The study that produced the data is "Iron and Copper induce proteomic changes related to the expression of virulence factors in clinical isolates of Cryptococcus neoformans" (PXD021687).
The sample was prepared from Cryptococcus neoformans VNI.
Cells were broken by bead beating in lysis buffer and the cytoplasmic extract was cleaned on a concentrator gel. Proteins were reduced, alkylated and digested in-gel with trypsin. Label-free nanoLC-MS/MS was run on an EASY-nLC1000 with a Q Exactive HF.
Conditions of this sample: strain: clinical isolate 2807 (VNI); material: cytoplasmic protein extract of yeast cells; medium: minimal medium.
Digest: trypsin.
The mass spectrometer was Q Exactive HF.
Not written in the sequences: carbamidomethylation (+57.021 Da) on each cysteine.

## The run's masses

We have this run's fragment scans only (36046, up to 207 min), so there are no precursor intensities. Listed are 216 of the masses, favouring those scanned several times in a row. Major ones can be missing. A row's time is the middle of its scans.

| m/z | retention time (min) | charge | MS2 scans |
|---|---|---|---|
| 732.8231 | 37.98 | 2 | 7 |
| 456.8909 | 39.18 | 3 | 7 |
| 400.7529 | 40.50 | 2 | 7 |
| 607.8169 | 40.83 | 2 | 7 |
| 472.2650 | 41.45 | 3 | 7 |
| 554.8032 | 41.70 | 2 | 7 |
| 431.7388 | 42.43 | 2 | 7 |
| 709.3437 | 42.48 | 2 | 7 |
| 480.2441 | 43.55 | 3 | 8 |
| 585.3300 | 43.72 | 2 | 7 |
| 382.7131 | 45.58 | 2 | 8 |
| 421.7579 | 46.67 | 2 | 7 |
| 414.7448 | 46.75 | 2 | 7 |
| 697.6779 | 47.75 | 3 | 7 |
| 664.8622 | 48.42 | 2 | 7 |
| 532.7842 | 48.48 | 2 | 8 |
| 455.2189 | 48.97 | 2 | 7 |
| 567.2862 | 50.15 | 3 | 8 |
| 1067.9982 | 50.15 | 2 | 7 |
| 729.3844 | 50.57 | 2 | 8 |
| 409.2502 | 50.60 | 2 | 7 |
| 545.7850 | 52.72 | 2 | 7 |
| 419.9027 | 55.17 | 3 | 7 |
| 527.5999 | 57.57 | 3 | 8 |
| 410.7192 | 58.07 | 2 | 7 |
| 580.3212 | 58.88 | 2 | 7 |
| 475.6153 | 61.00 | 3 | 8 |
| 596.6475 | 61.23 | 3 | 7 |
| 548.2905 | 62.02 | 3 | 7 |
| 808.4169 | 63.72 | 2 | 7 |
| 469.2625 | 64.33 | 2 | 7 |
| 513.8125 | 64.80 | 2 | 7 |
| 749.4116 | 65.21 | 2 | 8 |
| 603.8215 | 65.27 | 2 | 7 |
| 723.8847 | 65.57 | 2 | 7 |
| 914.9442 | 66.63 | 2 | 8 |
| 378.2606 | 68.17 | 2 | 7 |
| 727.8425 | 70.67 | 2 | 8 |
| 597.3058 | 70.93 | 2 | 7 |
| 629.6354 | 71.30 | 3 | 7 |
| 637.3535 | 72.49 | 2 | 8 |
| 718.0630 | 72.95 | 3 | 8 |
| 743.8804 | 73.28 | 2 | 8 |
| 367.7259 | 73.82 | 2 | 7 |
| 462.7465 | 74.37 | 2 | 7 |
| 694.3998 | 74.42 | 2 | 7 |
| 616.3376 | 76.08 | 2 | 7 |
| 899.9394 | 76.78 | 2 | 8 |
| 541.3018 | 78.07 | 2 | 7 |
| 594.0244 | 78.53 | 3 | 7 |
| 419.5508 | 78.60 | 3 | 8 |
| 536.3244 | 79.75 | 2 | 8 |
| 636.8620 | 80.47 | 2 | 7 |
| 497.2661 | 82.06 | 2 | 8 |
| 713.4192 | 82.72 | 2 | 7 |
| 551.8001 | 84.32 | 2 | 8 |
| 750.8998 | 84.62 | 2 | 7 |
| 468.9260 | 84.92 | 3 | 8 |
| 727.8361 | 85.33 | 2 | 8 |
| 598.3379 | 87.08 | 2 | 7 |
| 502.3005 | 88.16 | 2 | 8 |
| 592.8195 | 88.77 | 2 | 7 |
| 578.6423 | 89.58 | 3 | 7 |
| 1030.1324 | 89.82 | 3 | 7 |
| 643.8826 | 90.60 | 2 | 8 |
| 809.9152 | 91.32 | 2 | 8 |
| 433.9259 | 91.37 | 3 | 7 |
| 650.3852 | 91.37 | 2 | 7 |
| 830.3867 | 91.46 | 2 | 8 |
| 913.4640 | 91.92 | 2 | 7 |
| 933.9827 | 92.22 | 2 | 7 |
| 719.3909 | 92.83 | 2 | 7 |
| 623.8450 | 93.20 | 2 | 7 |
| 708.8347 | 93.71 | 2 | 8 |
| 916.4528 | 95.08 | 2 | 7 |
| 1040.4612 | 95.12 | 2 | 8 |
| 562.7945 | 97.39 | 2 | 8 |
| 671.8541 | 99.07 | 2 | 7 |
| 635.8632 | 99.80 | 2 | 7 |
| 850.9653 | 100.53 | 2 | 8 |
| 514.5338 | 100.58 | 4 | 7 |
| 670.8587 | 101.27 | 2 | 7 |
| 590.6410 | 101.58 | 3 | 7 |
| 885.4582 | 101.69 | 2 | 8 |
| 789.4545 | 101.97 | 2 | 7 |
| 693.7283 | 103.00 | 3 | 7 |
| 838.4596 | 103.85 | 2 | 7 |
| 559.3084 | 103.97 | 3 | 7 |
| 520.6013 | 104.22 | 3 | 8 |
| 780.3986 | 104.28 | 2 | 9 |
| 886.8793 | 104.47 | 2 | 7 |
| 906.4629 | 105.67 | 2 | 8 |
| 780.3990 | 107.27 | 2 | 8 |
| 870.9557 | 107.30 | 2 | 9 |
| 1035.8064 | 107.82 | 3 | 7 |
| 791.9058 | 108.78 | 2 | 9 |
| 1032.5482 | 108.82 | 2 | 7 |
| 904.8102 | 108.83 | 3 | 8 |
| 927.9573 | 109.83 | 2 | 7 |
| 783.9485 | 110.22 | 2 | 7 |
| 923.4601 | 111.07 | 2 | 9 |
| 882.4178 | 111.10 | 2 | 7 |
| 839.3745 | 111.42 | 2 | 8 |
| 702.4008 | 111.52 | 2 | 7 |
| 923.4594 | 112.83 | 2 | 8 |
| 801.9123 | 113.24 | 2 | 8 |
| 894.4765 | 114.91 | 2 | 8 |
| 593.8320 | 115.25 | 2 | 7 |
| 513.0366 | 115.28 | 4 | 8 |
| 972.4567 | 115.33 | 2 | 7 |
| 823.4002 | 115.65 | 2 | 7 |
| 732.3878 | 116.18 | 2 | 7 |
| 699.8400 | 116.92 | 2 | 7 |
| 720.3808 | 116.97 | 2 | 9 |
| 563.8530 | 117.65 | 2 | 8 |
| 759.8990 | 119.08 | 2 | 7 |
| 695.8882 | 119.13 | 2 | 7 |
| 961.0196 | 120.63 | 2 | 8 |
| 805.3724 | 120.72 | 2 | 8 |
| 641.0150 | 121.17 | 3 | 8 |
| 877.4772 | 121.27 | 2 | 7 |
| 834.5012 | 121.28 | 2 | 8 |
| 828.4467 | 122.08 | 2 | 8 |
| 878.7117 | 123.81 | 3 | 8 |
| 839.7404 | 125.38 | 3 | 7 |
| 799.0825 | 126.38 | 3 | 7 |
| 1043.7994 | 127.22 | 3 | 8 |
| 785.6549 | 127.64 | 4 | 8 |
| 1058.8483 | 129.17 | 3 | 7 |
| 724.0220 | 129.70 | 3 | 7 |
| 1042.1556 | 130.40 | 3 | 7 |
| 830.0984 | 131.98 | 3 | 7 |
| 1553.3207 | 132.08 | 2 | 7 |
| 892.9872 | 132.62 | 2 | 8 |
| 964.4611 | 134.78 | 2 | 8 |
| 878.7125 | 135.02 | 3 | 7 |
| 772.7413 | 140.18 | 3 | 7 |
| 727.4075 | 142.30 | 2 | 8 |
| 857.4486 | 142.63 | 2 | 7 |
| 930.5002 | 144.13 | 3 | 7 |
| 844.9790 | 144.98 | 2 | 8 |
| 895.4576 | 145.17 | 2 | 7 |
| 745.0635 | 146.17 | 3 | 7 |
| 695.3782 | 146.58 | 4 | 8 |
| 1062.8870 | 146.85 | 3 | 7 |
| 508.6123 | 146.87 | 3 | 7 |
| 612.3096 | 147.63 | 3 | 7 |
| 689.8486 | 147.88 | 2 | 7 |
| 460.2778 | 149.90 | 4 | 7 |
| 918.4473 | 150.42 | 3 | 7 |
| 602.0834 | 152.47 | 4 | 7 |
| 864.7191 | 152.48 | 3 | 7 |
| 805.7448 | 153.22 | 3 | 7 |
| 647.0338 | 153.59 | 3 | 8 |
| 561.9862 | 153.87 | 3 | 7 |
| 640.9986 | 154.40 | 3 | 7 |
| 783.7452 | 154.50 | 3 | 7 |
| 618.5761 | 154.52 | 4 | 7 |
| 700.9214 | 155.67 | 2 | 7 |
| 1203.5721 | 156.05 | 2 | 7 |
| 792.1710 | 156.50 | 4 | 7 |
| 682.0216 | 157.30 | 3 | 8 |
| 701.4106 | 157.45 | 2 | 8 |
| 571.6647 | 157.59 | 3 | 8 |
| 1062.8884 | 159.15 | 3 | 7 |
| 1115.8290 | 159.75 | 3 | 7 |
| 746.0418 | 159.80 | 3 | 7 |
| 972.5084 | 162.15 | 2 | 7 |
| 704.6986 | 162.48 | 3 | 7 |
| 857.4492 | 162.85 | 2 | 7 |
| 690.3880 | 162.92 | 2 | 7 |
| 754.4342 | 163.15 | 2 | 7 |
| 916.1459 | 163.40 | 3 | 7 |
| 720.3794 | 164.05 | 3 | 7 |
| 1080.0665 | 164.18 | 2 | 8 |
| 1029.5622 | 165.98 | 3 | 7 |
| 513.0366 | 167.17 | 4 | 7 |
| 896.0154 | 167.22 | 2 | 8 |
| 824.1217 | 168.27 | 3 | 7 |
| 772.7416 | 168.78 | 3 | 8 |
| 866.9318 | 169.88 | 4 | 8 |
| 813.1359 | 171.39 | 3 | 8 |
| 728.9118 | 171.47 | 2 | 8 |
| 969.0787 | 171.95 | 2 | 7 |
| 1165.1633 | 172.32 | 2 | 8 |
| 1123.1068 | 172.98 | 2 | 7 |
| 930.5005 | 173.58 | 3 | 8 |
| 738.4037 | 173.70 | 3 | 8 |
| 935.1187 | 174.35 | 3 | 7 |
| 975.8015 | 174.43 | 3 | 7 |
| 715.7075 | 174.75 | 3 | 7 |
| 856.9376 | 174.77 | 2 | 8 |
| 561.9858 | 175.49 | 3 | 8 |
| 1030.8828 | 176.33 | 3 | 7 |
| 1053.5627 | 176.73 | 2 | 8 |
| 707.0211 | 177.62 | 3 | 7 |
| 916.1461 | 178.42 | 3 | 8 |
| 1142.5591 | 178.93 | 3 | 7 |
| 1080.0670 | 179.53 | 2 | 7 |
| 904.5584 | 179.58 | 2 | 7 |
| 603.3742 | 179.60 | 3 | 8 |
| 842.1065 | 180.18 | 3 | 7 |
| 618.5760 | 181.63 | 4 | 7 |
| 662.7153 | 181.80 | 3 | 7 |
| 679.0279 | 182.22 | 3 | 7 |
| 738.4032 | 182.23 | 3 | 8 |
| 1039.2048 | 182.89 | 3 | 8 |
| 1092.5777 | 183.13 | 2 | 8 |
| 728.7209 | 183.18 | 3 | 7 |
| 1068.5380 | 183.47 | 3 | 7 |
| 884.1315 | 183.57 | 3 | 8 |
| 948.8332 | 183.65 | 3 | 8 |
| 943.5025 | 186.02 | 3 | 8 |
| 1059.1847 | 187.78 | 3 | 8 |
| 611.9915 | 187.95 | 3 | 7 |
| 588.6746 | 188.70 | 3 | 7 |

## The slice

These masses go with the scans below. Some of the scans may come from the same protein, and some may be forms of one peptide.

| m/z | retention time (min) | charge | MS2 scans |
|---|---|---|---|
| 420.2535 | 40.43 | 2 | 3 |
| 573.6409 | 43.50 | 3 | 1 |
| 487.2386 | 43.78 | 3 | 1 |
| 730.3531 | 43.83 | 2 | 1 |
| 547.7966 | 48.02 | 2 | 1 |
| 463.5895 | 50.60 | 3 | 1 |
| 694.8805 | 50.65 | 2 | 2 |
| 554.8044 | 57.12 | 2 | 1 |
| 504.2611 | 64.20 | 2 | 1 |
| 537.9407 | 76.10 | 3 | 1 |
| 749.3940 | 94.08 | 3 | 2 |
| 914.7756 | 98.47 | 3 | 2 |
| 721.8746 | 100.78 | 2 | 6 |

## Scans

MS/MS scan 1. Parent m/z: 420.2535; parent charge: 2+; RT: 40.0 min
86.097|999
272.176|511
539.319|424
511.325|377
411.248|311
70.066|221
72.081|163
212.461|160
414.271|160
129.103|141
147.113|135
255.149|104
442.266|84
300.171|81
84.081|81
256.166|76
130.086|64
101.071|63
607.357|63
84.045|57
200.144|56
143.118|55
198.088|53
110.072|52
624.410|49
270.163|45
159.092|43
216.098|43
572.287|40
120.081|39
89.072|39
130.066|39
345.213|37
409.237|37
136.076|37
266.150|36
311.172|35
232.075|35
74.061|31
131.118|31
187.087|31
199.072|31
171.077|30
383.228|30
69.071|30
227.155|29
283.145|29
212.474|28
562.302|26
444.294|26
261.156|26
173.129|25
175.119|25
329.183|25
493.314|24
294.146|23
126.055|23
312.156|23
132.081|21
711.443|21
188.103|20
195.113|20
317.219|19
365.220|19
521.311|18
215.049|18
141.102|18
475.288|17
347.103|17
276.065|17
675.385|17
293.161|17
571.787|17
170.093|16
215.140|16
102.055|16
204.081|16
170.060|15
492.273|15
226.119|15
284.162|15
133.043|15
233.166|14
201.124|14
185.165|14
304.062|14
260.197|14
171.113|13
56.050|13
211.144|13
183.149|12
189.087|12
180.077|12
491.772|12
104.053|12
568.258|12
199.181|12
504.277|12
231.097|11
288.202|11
Annotation:
- 70.066: immonium P
- 84.045: immonium Q-NH3
- 84.081: immonium K-NH3
- 86.097: immonium L/I
- 101.071: a(1)
- 129.103: y(1)-H2O
- 130.086: y(1)-NH3
- 143.118: GL-CO internal
- 147.113: y(1)
- 171.113: GL internal
- 173.129: SL-CO internal
- 183.149: LP-CO internal
- 188.103: a(2)
- 195.113: PP internal
- 198.088: b(2)-H2O
- 199.072: b(2)-NH3
- 201.124: SL internal
- 211.144: LP internal
- 216.098: b(2)
- 256.166: y(5) 2+
- 260.197: y(2)
- 311.172: b(3)-H2O
- 312.156: b(3)-NH3
- 317.219: y(3)
- 329.183: b(3)
- 365.220: LPPG internal
- 411.248: precursor-H2O 2+
- 414.271: y(4)
- 511.325: y(5)
- 562.302: b(6)-H2O
- 624.410: y(6)
- 675.385: b(7)-H2O
- 711.443: y(7)
Top hit: QSLPPGLK
Estimated confidence: high

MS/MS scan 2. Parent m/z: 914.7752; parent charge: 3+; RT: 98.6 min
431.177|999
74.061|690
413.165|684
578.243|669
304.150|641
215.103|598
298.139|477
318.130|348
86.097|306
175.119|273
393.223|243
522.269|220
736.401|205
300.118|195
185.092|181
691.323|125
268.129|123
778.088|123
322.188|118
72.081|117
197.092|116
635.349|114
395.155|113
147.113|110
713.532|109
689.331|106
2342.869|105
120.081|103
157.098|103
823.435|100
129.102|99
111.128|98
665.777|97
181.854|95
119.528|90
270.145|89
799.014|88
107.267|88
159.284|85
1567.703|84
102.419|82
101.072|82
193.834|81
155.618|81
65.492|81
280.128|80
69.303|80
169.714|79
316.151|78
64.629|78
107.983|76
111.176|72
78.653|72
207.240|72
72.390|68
Annotation:
- 74.061: immonium T
- 86.097: immonium L/I
- 101.072: immonium Q
- 120.081: immonium F
- 175.119: y(1)
- 197.092: b(2)-H2O
- 215.103: b(2)
- 298.139: b(3)-H2O
- 300.118: TTD-H2O internal
- 316.151: b(3)
- 318.130: TTD internal
- 322.188: y(2)
- 393.223: y(3)
- 413.165: b(4)-H2O
- 431.177: b(4)
- 522.269: y(4)
- 578.243: b(5)
- 635.349: y(5)
- 691.323: b(6)
- 736.401: y(6)
- 823.435: y(7)
Top hit: [+42.0106]-ATTDFLSGHPGHLSEAQQSTLEAFR
Estimated confidence: high

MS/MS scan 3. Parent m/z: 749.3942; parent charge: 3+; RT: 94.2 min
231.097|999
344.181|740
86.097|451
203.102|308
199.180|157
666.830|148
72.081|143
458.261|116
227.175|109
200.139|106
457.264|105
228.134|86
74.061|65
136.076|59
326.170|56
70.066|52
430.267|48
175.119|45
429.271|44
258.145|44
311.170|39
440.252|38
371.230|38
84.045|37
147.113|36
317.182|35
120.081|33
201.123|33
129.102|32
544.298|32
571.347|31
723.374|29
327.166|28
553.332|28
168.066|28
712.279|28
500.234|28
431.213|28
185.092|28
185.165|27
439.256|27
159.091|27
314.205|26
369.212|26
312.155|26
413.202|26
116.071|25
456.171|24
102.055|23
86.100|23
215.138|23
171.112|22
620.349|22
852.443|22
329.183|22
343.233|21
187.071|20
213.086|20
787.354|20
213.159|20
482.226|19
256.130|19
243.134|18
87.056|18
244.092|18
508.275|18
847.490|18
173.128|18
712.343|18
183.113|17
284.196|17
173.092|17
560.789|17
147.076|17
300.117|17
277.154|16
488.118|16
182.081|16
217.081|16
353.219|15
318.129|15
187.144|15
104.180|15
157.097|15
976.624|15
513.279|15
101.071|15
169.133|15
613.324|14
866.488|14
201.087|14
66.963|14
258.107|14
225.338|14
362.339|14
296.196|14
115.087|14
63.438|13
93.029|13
Annotation:
- 70.066: immonium P
- 72.081: immonium V
- 74.061: a(1)
- 84.045: immonium E-H2O
- 86.097: immonium L/I
- 101.071: immonium Q
- 102.055: immonium E
- 120.081: immonium F
- 171.112: GL internal
- 173.092: EA-CO internal
- 173.128: LS-CO internal
- 175.119: y(1)
- 183.113: LS-H2O internal
- 187.071: AD internal
- 199.180: LL-CO internal
- 200.139: VQ-CO internal
- 201.087: EA internal
- 201.123: LS internal
- 203.102: a(2)
- 213.086: b(2)-H2O
- 215.138: EL-CO internal
- 227.175: LL internal
- 228.134: VQ internal
- 231.097: b(2)
- 243.134: EL internal
- 244.092: DGA internal
- 258.145: KE internal
- 284.196: GLI internal
- 296.196: LLS-H2O internal
- 311.170: KEA-H2O internal
- 314.205: LLS internal
- 326.170: b(3)-H2O
- 329.183: KEA internal
- 344.181: b(3)
- 371.230: SGLI internal
- 429.271: a(4)
- 439.256: LIPD internal
- 456.171: PDGAD internal
- 457.264: b(4)
- 544.298: b(5)
- 560.789: y(10) 2+
- 613.324: b(6)-H2O
- 620.349: y(5)
- 666.830: y(12) 2+
- 723.374: y(13) 2+
Top hit: TELLSSGLIPDGADKEAFVQR
Estimated confidence: high

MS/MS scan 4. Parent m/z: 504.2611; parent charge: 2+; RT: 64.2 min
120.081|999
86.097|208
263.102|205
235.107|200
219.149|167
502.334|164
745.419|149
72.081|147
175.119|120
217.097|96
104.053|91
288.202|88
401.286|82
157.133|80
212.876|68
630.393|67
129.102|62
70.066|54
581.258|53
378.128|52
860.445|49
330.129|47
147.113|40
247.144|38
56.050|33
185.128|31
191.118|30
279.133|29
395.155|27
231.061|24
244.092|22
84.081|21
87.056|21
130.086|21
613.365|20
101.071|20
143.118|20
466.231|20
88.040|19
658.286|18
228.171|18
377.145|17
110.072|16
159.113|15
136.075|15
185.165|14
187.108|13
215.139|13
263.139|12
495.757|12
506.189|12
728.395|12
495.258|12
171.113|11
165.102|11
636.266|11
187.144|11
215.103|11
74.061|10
Annotation:
- 74.061: immonium T
- 86.097: immonium L/I
- 88.040: immonium D
- 101.071: immonium Q
- 120.081: immonium F
- 175.119: y(1)
- 187.144: TL-CO internal
- 215.139: TL internal
- 231.061: DD internal
- 235.107: a(2)
- 244.092: DQ internal
- 263.102: b(2)
- 288.202: y(2)
- 378.128: b(3)
- 401.286: y(3)
- 495.258: precursor-H2O 2+
- 495.757: precursor-H2O 2+ M+1
- 502.334: y(4)
- 506.189: b(4)
- 613.365: y(5)-NH3
- 630.393: y(5)
- 728.395: y(6)-NH3
- 745.419: y(6)
- 860.445: y(7)
Top hit: FDDQTLLR
Estimated confidence: high

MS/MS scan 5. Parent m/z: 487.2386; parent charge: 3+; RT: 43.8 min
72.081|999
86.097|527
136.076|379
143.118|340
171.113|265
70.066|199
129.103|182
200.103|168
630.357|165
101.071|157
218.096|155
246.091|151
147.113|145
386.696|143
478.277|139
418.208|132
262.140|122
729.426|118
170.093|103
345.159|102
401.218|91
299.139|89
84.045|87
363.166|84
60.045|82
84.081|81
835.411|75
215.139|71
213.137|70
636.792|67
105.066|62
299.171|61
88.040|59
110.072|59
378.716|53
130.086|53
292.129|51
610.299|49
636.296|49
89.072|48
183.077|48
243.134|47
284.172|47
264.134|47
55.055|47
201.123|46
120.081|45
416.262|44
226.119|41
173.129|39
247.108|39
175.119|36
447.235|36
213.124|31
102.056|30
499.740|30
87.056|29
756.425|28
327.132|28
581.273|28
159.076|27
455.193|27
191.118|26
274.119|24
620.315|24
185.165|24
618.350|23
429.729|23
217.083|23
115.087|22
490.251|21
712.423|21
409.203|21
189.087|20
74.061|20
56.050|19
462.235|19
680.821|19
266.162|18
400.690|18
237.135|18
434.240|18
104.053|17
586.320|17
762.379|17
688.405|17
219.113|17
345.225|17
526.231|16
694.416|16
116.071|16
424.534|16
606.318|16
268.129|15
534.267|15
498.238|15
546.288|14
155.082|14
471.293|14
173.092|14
Annotation:
- 70.066: immonium P
- 72.081: immonium V
- 74.061: y(1) 2+
- 84.045: immonium Q-NH3
- 84.081: immonium K-NH3
- 101.071: immonium Q
- 110.072: immonium H
- 129.103: y(1)-H2O
- 130.086: y(1)-NH3
- 136.076: immonium Y
- 143.118: a(2)
- 147.113: y(1)
- 171.113: b(2)
- 266.162: y(2)-H2O
- 284.172: y(2)
- 299.171: b(3)
- 363.166: AQY internal
- 418.208: y(6) 2+
- 434.240: a(4)
- 447.235: y(3)
- 455.193: QYY internal
- 462.235: b(4)
- 499.740: y(7) 2+
- 526.231: AQYY internal
- 581.273: y(8) 2+
- 610.299: y(4)
- 636.792: y(9)-NH3 2+
- 680.821: y(10) 2+
- 835.411: y(6)
Top hit: VAQYYPQYYHK
Estimated confidence: high

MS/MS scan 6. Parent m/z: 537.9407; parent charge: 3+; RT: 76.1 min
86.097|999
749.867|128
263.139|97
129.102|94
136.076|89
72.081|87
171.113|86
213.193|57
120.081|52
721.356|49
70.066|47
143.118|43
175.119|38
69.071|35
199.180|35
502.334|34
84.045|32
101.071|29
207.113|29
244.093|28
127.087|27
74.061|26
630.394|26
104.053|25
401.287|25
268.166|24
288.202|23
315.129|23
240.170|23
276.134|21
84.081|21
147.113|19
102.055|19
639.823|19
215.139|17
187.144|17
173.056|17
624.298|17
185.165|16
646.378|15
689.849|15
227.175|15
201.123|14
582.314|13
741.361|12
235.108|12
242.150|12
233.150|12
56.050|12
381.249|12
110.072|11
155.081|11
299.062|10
Compared with scan 4, this peptide measures about 604.29 Da heavier. Shared peaks include that scan's y(1), y(2), y(3), y(4) and y(5).
Annotation:
- 74.061: immonium T
- 84.045: immonium Q-NH3
- 86.097: immonium L/I
- 101.071: immonium Q
- 120.081: immonium F
- 136.076: immonium Y
- 143.118: a(2)
- 171.113: b(2)
- 175.119: y(1)
- 187.144: TL-CO internal
- 199.180: LL-CO internal
- 215.139: TL internal
- 227.175: LL internal
- 244.093: DQ internal
- 288.202: y(2)
- 401.287: y(3)
- 502.334: y(4)
- 582.314: y(9) 2+
- 630.394: y(5)
- 639.823: y(10) 2+
- 721.356: y(11) 2+
- 749.867: y(12) 2+
Top hit: IGYDRFDDQTLLR
Estimated confidence: high

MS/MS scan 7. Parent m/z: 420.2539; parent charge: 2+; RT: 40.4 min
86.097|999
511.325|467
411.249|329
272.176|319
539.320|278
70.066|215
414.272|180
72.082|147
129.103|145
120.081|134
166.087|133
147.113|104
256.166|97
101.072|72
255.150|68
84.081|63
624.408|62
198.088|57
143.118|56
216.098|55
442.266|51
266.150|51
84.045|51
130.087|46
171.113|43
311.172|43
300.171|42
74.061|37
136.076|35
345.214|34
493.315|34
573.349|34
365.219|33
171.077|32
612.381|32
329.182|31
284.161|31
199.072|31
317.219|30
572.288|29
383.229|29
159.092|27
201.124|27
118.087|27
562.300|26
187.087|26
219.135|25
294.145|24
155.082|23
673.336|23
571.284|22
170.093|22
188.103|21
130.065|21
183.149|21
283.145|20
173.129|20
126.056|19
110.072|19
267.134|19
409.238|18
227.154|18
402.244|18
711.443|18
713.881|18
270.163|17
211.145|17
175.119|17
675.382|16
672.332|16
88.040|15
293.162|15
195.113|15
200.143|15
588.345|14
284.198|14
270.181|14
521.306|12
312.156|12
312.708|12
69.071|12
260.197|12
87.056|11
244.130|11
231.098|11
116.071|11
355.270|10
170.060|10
The same precursor as scan 1 and at about the same time. Recurring here: scan 1's y(1), y(2), y(3), y(4), y(5), y(5) 2+, y(6) and y(7).
Annotation:
- 70.066: immonium P
- 84.045: immonium Q-NH3
- 84.081: immonium K-NH3
- 86.097: immonium L/I
- 101.072: a(1)
- 129.103: y(1)-H2O
- 130.087: y(1)-NH3
- 143.118: GL-CO internal
- 147.113: y(1)
- 155.082: PG internal
- 171.113: GL internal
- 173.129: SL-CO internal
- 183.149: LP-CO internal
- 188.103: a(2)
- 195.113: PP internal
- 198.088: b(2)-H2O
- 199.072: b(2)-NH3
- 201.124: SL internal
- 211.145: LP internal
- 216.098: b(2)
- 256.166: y(5) 2+
- 260.197: y(2)
- 311.172: b(3)-H2O
- 312.156: b(3)-NH3
- 312.708: y(6) 2+
- 317.219: y(3)
- 329.182: b(3)
- 365.219: LPPG internal
- 411.249: precursor-H2O 2+
- 414.272: y(4)
- 511.325: y(5)
- 562.300: b(6)-H2O
- 624.408: y(6)
- 675.382: b(7)-H2O
- 711.443: y(7)
Top hit: QSLPPGLK
Estimated confidence: high

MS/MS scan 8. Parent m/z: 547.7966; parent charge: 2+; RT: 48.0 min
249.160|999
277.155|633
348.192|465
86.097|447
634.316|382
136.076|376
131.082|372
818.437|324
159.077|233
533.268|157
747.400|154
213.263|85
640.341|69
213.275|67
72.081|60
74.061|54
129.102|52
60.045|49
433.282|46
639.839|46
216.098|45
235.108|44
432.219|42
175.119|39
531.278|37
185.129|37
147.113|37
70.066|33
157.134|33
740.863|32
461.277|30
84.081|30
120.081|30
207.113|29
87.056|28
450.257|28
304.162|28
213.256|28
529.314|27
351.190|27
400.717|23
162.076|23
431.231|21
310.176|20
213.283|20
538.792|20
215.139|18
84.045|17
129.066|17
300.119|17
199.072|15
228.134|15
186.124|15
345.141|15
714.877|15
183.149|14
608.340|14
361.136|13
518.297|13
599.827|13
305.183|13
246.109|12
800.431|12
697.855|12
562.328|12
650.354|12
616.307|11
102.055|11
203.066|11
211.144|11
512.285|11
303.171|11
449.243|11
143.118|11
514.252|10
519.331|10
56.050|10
Annotation:
- 74.061: immonium T
- 84.045: immonium E-H2O
- 86.097: immonium L/I
- 102.055: immonium E
- 136.076: immonium Y
- 157.134: AL-CO internal
- 175.119: y(1)
- 185.129: AL internal
- 207.113: YA-CO internal
- 215.139: LT internal
- 235.108: YA internal
- 249.160: a(2)
- 277.155: b(2)
- 304.162: y(2)
- 348.192: b(3)
- 400.717: y(7)-H2O 2+
- 432.219: y(3)
- 433.282: a(4)
- 449.243: YALT internal
- 461.277: b(4)
- 533.268: y(4)
- 538.792: precursor-H2O 2+
- 562.328: b(5)
- 616.307: y(5)-H2O
- 634.316: y(5)
- 747.400: y(6)
- 800.431: y(7)-H2O
- 818.437: y(7)
Top hit: LYALTTQER
Estimated confidence: high
Probable co-eluting peptide: SASDPLTHEGLPEGTK (3+, m/z 546.94): y(1) 147.113, b(2) 159.077, b(3) 246.109, y(3) 305.183, b(4) 361.136, y(5) 531.278

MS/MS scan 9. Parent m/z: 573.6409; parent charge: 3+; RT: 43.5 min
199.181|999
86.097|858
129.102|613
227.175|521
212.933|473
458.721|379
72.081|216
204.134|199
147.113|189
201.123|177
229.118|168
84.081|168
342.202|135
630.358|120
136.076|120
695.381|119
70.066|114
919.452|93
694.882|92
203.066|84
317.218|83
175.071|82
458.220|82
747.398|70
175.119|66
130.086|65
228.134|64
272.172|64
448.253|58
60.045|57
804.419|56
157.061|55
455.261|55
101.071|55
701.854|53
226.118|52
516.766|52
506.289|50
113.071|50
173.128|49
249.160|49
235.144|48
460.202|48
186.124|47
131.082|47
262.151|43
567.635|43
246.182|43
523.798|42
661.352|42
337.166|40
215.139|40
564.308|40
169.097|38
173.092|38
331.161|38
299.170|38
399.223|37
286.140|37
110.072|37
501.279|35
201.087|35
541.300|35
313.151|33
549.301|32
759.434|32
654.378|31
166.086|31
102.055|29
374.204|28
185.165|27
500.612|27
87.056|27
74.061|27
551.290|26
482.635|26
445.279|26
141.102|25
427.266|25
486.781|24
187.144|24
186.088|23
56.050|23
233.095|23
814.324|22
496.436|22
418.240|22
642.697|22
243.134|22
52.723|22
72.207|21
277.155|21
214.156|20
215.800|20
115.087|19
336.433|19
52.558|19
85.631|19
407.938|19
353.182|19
Annotation:
- 60.045: a(1)
- 70.066: immonium P
- 72.081: immonium V
- 74.061: y(1) 2+
- 84.081: immonium K-NH3
- 86.097: immonium L/I
- 101.071: immonium Q
- 102.055: immonium E
- 129.102: y(1)-H2O
- 130.086: y(1)-NH3
- 136.076: immonium Y
- 147.113: y(1)
- 166.086: b(3) 2+
- 175.071: a(2)
- 186.124: y(2)-H2O
- 203.066: b(2)
- 204.134: y(2)
- 299.170: QLG internal
- 313.151: b(3)-H2O
- 317.218: y(3)
- 331.161: b(3)
- 337.166: b(6) 2+
- 427.266: y(4)-H2O
- 445.279: y(4)
- 460.202: b(4)
- 506.289: y(13) 3+
- 516.766: b(9) 2+
- 523.798: y(9) 2+
- 567.635: precursor-H2O 3+
- 630.358: y(11) 2+
- 694.882: y(12) 2+
- 695.381: y(12) 2+ M+1
- 701.854: b(12) 2+
Top hit: SDKEGRPVYIEQLGK
Estimated confidence: high

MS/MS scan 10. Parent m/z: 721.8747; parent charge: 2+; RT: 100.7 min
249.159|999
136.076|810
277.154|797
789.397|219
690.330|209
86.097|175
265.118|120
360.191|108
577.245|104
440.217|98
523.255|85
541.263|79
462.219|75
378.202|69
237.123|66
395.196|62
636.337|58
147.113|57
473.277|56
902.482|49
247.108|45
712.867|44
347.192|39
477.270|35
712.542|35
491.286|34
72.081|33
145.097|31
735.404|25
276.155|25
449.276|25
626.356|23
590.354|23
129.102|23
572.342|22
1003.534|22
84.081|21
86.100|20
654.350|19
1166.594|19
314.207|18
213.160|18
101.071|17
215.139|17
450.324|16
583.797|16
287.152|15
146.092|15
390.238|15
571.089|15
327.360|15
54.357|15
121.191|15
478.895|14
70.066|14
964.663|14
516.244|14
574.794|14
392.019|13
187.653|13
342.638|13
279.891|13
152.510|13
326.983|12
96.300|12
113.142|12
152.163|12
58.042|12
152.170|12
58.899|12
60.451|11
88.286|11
Annotation:
- 72.081: immonium V
- 84.081: immonium K-NH3
- 86.097: immonium L/I
- 129.102: y(1)-H2O
- 136.076: immonium Y
- 147.113: y(1)
- 213.160: LV internal
- 215.139: TL internal
- 237.123: YT-CO internal
- 247.108: YT-H2O internal
- 249.159: a(2)
- 265.118: YT internal
- 276.155: y(2)
- 277.154: b(2)
- 314.207: TLV internal
- 347.192: y(3)
- 360.191: LYT-H2O internal
- 378.202: LYT internal
- 440.217: b(3)
- 462.219: y(4)
- 477.270: YTLV internal
- 491.286: LYTL internal
- 523.255: b(4)-H2O
- 541.263: b(4)
- 574.794: y(10)-H2O 2+
- 577.245: y(5)
- 583.797: y(10) 2+
- 626.356: a(5)
- 636.337: b(5)-H2O
- 654.350: b(5)
- 690.330: y(6)
- 712.867: precursor-H2O 2+
- 735.404: b(6)-H2O
- 789.397: y(7)
- 902.482: y(8)
- 1003.534: y(9)
- 1166.594: y(10)
Top hit: YLYTLVLDDAEK
Estimated confidence: high

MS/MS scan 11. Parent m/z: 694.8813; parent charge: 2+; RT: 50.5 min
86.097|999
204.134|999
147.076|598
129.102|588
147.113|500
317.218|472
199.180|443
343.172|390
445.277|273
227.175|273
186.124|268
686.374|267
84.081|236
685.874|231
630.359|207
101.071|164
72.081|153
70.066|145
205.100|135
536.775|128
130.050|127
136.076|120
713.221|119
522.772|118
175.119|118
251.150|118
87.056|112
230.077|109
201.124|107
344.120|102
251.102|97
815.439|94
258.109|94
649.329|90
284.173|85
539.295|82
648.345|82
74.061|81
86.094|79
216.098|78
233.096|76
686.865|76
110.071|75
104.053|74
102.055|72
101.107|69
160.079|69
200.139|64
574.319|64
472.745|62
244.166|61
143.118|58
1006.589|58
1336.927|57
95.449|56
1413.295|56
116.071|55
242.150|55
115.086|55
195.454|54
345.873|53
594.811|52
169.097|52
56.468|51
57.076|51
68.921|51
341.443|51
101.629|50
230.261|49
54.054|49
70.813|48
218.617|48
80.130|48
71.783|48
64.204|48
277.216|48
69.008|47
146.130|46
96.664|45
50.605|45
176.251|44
Against scan 9, this peptide measures about 330.15 Da lighter. The peaks in common include scan 9's y(1), y(2), y(3), y(4) and y(11) 2+. Moved by the same mass, divided by the ion's charge: scan 9's b(12) 2+ to 536.775 (b(9) 2+ here).
Annotation:
- 70.066: immonium P
- 72.081: immonium V
- 84.081: immonium K-NH3
- 86.097: immonium L/I
- 101.071: immonium Q
- 101.107: immonium K
- 102.055: a(1)
- 129.102: y(1)-H2O
- 136.076: immonium Y
- 147.113: y(1)
- 186.124: y(2)-H2O
- 204.134: y(2)
- 242.150: QL internal
- 258.109: EQ internal
- 317.218: y(3)
- 343.172: b(3)
- 445.277: y(4)
- 472.745: b(8) 2+
- 536.775: b(9) 2+
- 539.295: b(5)
- 574.319: y(5)
- 630.359: y(11) 2+
- 685.874: precursor-H2O 2+
- 686.374: precursor-H2O 2+ M+1
- 815.439: b(7)
Top hit: EGRPVYIEQLGK
Estimated confidence: high

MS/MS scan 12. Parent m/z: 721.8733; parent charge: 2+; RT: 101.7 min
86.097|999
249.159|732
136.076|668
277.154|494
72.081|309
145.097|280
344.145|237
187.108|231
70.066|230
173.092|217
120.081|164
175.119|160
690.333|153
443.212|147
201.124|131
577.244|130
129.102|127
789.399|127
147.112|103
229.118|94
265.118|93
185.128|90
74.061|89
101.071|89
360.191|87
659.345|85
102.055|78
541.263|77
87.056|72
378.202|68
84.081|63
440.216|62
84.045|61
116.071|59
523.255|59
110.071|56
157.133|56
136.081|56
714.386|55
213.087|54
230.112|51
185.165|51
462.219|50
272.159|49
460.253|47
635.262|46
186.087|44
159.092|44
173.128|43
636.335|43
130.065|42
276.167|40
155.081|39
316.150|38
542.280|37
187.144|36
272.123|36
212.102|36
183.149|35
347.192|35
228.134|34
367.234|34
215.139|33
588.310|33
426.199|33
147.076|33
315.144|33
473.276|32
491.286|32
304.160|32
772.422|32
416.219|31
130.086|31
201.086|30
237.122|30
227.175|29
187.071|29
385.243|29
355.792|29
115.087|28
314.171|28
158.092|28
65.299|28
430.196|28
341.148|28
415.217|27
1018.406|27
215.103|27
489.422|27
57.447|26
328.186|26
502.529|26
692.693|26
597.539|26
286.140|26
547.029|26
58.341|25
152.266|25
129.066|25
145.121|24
The same precursor as scan 10. Shared peaks include that scan's b(3), b(4), y(1), y(3), y(4), y(5), y(6) and y(7).
Annotation:
- 72.081: immonium V
- 74.061: immonium T
- 84.045: immonium E-H2O
- 84.081: immonium K-NH3
- 86.097: immonium L/I
- 102.055: immonium E
- 129.102: y(1)-H2O
- 130.086: y(1)-NH3
- 136.076: immonium Y
- 147.112: y(1)
- 173.092: AE-CO internal
- 187.071: DA internal
- 187.144: TL-CO internal
- 201.086: AE internal
- 215.139: TL internal
- 237.122: YT-CO internal
- 249.159: a(2)
- 265.118: YT internal
- 277.154: b(2)
- 328.186: VLD internal
- 347.192: y(3)
- 360.191: LYT-H2O internal
- 378.202: LYT internal
- 440.216: b(3)
- 462.219: y(4)
- 491.286: LYTL internal
- 523.255: b(4)-H2O
- 541.263: b(4)
- 577.244: y(5)
- 636.335: b(5)-H2O
- 690.333: y(6)
- 789.399: y(7)
Top hit: YLYTLVLDDAEK
Estimated confidence: high
Probable co-eluting peptide: DIDVVQLAQGVER (2+, m/z 721.39): y(1) 175.119, b(2) 229.118, y(2) 304.160, b(3) 344.145, b(4) 443.212, y(4) 460.253, b(5) 542.280, y(5) 588.310, y(6) 659.345

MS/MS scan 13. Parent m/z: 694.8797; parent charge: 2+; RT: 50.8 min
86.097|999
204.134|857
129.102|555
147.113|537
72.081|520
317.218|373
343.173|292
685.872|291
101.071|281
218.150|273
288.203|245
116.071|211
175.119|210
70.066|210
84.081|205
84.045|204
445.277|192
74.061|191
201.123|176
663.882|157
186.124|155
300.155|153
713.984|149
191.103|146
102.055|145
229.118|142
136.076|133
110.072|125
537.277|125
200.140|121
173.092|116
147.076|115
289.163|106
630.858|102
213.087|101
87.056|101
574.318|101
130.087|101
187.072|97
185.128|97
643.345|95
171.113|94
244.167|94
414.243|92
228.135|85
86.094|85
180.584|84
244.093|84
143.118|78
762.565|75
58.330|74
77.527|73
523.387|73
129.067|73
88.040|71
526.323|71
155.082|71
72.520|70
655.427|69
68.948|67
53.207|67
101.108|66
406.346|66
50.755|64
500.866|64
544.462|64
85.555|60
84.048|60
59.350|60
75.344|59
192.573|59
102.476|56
Same precursor as scan 11 and at about the same time. Recurring here: scan 11's b(3), y(1), y(2), y(3), y(4) and y(5).
Annotation:
- 70.066: immonium P
- 72.081: immonium V
- 84.045: immonium E-H2O
- 84.081: immonium K-NH3
- 86.097: immonium L/I
- 101.071: immonium Q
- 101.108: immonium K
- 102.055: a(1)
- 129.102: y(1)-H2O
- 130.087: y(1)-NH3
- 136.076: immonium Y
- 143.118: LG-CO internal
- 147.113: y(1)
- 171.113: LG internal
- 186.124: y(2)-H2O
- 187.072: b(2)
- 204.134: y(2)
- 317.218: y(3)
- 343.173: b(3)
- 445.277: y(4)
- 574.318: y(5)
- 685.872: precursor-H2O 2+
Top hit: EGRPVYIEQLGK
Estimated confidence: high

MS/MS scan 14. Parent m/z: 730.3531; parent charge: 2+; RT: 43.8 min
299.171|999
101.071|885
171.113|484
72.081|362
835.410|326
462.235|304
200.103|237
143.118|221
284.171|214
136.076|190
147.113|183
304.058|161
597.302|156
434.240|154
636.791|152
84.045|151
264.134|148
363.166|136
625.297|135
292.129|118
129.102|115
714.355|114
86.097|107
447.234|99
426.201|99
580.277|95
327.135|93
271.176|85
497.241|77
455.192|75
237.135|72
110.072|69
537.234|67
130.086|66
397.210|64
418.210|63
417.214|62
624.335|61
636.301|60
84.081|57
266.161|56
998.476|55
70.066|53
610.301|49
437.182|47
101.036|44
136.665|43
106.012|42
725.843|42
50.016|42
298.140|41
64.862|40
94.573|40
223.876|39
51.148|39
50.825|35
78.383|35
Same neutral mass as scan 5, at another charge and at about the same time. The peaks in common include that scan's b(3), b(4), y(1), y(2), y(3), y(4), y(6) and y(6) 2+.
Annotation:
- 70.066: immonium P
- 72.081: immonium V
- 84.045: immonium Q-NH3
- 84.081: immonium K-NH3
- 101.071: immonium Q
- 110.072: immonium H
- 129.102: y(1)-H2O
- 130.086: y(1)-NH3
- 136.076: immonium Y
- 143.118: a(2)
- 147.113: y(1)
- 171.113: b(2)
- 200.103: AQ internal
- 264.134: QY-CO internal
- 266.161: y(2)-H2O
- 271.176: a(3)
- 284.171: y(2)
- 292.129: QY internal
- 299.171: b(3)
- 327.135: YY internal
- 363.166: AQY internal
- 418.210: y(6) 2+
- 434.240: a(4)
- 447.234: y(3)
- 455.192: QYY internal
- 462.235: b(4)
- 597.302: a(5)
- 610.301: y(4)
- 625.297: b(5)
- 636.791: y(9)-NH3 2+
- 835.410: y(6)
- 998.476: y(7)
Top hit: VAQYYPQYYHK
Estimated confidence: high

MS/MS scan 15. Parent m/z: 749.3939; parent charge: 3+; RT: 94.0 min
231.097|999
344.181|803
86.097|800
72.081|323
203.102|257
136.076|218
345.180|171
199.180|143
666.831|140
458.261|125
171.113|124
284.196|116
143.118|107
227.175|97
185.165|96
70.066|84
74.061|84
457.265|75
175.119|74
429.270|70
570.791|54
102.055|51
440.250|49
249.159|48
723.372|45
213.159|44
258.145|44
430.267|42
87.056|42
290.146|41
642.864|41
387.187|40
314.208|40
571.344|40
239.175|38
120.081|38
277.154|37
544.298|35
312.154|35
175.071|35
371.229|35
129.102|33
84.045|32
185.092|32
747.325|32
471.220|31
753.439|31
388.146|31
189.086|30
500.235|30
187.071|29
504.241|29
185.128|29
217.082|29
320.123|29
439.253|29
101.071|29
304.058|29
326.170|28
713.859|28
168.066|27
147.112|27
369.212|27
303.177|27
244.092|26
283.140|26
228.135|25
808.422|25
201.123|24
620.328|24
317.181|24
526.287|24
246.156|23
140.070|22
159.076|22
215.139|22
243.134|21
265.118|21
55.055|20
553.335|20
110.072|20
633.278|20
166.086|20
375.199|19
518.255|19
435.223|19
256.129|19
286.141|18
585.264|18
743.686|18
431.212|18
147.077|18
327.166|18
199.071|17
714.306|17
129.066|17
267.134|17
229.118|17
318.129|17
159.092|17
The same precursor as scan 3 and at about the same time. Recurring here: scan 3's b(2), b(3), b(4), b(5), y(1), y(12) 2+ and y(13) 2+.
Annotation:
- 70.066: immonium P
- 72.081: immonium V
- 74.061: a(1)
- 84.045: immonium E-H2O
- 86.097: immonium L/I
- 101.071: immonium Q
- 102.055: immonium E
- 120.081: immonium F
- 129.066: GA internal
- 143.118: GL-CO internal
- 147.077: SS-CO internal
- 159.076: AD-CO internal
- 171.113: GL internal
- 175.071: SS internal
- 175.119: y(1)
- 187.071: AD internal
- 199.180: LL-CO internal
- 201.123: LS internal
- 203.102: a(2)
- 215.139: EL-CO internal
- 227.175: LL internal
- 228.135: VQ internal
- 231.097: b(2)
- 243.134: EL internal
- 244.092: DGA internal
- 258.145: KE internal
- 284.196: GLI internal
- 303.177: y(2)
- 314.208: LLS internal
- 326.170: b(3)-H2O
- 344.181: b(3)
- 371.229: SGLI internal
- 375.199: y(6) 2+
- 429.270: a(4)
- 439.253: LIPD internal
- 457.265: b(4)
- 526.287: b(5)-H2O
- 544.298: b(5)
- 666.831: y(12) 2+
- 723.372: y(13) 2+
- 808.422: y(15) 2+
Top hit: TELLSSGLIPDGADKEAFVQR
Estimated confidence: high

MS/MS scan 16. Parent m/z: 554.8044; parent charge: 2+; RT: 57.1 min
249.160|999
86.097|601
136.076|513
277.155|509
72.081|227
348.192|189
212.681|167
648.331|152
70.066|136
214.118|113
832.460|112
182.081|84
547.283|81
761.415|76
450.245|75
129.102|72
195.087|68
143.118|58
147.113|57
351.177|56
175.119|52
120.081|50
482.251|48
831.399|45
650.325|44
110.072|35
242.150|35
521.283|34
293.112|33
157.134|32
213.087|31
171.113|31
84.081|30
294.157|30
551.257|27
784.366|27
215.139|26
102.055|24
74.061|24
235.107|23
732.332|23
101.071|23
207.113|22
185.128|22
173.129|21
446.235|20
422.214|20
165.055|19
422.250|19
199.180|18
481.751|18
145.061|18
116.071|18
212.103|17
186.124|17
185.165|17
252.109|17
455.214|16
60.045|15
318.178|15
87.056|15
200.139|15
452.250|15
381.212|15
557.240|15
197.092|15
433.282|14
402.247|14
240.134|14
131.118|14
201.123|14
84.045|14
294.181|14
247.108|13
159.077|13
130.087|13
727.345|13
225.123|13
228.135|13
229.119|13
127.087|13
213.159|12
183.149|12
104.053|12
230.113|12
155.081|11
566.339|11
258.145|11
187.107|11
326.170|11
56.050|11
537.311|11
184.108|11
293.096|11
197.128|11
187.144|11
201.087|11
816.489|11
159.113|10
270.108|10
Compared with scan 8, the neutral mass is about 14.02 Da heavier. Shared peaks include scan 8's b(2), b(3) and y(1). Shifted by that mass: that scan's y(2) to 318.178, y(3) to 446.235, y(4) to 547.283, y(5) to 648.331, y(6) to 761.415.
Annotation:
- 74.061: immonium T
- 84.045: immonium Q-NH3
- 86.097: immonium L/I
- 101.071: immonium Q
- 136.076: immonium Y
- 157.134: AL-CO internal
- 175.119: y(1)
- 185.128: AL internal
- 187.144: LT-CO internal
- 197.128: LT-H2O internal
- 207.113: YA-CO internal
- 212.103: TQ-H2O internal
- 215.139: LT internal
- 230.113: TQ internal
- 235.107: YA internal
- 249.160: a(2)
- 277.155: b(2)
- 318.178: y(2)
- 348.192: b(3)
- 381.212: y(6) 2+
- 446.235: y(3)
- 547.283: y(4)
- 648.331: y(5)
- 761.415: y(6)
- 832.460: y(7)
Top hit: LYALTTQE[+14.0157]R
Estimated confidence: fairly high

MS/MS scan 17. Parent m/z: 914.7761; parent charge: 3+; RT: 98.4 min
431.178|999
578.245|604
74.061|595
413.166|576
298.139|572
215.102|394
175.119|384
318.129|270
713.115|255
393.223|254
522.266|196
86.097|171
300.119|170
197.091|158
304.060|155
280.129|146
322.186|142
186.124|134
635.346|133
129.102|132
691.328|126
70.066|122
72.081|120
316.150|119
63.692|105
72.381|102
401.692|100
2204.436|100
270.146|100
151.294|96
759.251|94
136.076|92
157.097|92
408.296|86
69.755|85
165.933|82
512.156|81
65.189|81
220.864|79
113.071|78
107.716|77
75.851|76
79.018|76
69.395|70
The same precursor as scan 2 and at about the same time. The peaks in common include that scan's b(4), b(5), b(6), y(1), y(2), y(3), y(4) and y(5).
Annotation:
- 70.066: immonium P
- 74.061: immonium T
- 86.097: immonium L/I
- 175.119: y(1)
- 197.091: b(2)-H2O
- 215.102: b(2)
- 298.139: b(3)-H2O
- 300.119: TTD-H2O internal
- 316.150: b(3)
- 318.129: TTD internal
- 322.186: y(2)
- 393.223: y(3)
- 413.166: b(4)-H2O
- 431.178: b(4)
- 522.266: y(4)
- 578.245: b(5)
- 635.346: y(5)
- 691.328: b(6)
Top hit: [+42.0106]-ATTDFLSGHPGHLSEAQQSTLEAFR
Estimated confidence: fairly high

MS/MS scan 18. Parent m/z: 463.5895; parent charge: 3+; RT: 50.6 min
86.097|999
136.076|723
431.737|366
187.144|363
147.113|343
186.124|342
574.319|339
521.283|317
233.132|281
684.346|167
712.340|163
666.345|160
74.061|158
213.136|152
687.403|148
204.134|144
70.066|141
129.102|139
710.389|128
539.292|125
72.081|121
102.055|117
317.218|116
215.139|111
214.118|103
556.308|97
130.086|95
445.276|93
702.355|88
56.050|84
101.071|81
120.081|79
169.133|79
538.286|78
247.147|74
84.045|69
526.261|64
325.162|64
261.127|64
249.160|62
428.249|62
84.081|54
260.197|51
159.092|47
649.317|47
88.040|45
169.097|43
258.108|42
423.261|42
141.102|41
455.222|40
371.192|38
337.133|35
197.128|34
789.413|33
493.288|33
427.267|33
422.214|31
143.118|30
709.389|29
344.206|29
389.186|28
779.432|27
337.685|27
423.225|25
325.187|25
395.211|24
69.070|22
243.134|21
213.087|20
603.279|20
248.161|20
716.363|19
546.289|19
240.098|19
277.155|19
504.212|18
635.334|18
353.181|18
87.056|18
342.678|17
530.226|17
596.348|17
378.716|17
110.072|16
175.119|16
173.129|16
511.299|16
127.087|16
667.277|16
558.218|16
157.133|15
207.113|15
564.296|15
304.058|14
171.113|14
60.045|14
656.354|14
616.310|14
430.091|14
The same neutral mass as scan 11, in a different charge state and at about the same time. Shared peaks include scan 11's b(5), y(1), y(2), y(3), y(4) and y(5).
Annotation:
- 70.066: immonium P
- 72.081: immonium V
- 74.061: y(1) 2+
- 84.045: immonium E-H2O
- 84.081: immonium K-NH3
- 86.097: immonium L/I
- 101.071: immonium Q
- 102.055: a(1)
- 129.102: y(1)-H2O
- 130.086: y(1)-NH3
- 136.076: immonium Y
- 143.118: LG-CO internal
- 147.113: y(1)
- 169.133: PV-CO internal
- 171.113: LG internal
- 186.124: y(2)-H2O
- 197.128: PV internal
- 204.134: y(2)
- 215.139: IE-CO internal
- 240.098: EQ-H2O internal
- 243.134: IE internal
- 249.160: YI-CO internal
- 258.108: EQ internal
- 277.155: YI internal
- 317.218: y(3)
- 325.162: b(3)-H2O
- 342.678: b(6)-H2O 2+
- 344.206: y(6) 2+
- 353.181: IEQ-H2O internal
- 371.192: IEQ internal
- 422.214: b(4)-H2O
- 427.267: y(4)-H2O
- 428.249: y(4)-NH3
- 445.276: y(4)
- 511.299: a(5)
- 521.283: b(5)-H2O
- 539.292: b(5)
- 556.308: y(5)-H2O
- 574.319: y(5)
- 684.346: b(6)-H2O
- 687.403: y(6)
- 702.355: b(6)
Top hit: EGRPVYIEQLGK
Estimated confidence: high
Probable co-eluting peptide: M[+15.9949]LQDYIK (2+, m/z 463.74): y(2) 260.197, b(2) 261.127, b(3) 389.186, y(3) 423.261, b(4) 504.212, y(4) 538.286, y(5) 666.345, b(5) 667.277, y(6) 779.432

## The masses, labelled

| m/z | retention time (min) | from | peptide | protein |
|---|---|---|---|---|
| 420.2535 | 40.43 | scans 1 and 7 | QSLPPGLK | 60S ribosomal protein L38 (J9VXK4) |
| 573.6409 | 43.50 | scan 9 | SDKEGRPVYIEQLGK | Sec14 cytosolic factor (J9VUW7) |
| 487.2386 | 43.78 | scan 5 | VAQYYPQYYHK | Sec14 cytosolic factor (J9VUW7) |
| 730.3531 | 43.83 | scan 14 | VAQYYPQYYHK | Sec14 cytosolic factor (J9VUW7) |
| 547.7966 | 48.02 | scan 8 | LYALTTQER | Sec14 cytosolic factor (J9VUW7) |
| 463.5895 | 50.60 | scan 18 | EGRPVYIEQLGK | Sec14 cytosolic factor (J9VUW7) |
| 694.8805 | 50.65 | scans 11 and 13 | EGRPVYIEQLGK | Sec14 cytosolic factor (J9VUW7) |
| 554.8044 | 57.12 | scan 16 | LYALTTQE[+14.0157]R | Sec14 cytosolic factor (J9VUW7) |
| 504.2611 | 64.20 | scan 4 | FDDQTLLR | Sec14 cytosolic factor (J9VUW7) |
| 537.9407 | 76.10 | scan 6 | IGYDRFDDQTLLR | Sec14 cytosolic factor (J9VUW7) |
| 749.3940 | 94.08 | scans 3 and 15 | TELLSSGLIPDGADKEAFVQR | Sec14 cytosolic factor (J9VUW7) |
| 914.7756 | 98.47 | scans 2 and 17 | [+42.0106]-ATTDFLSGHPGHLSEAQQSTLEAFR | Sec14 cytosolic factor (J9VUW7) |
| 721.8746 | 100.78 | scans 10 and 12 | YLYTLVLDDAEK | 60S ribosomal protein L38 (J9VXK4) |

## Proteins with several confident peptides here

- Scans 1, 7, 10 and 12: 2 peptides of 60S ribosomal protein L38 (CNAG_05556, J9VXK4). These scans cover residues 61-72 and 78-85 of its 96 residues.
- Scans 2, 3, 4, 5, 6, 8, 9, 11, 13, 14, 15, 16, 17 and 18: 8 peptides of Sec14 cytosolic factor (CNAG_03153, J9VUW7). These scans cover residues 2-60, 104-129 and 135-143 of its 244 residues.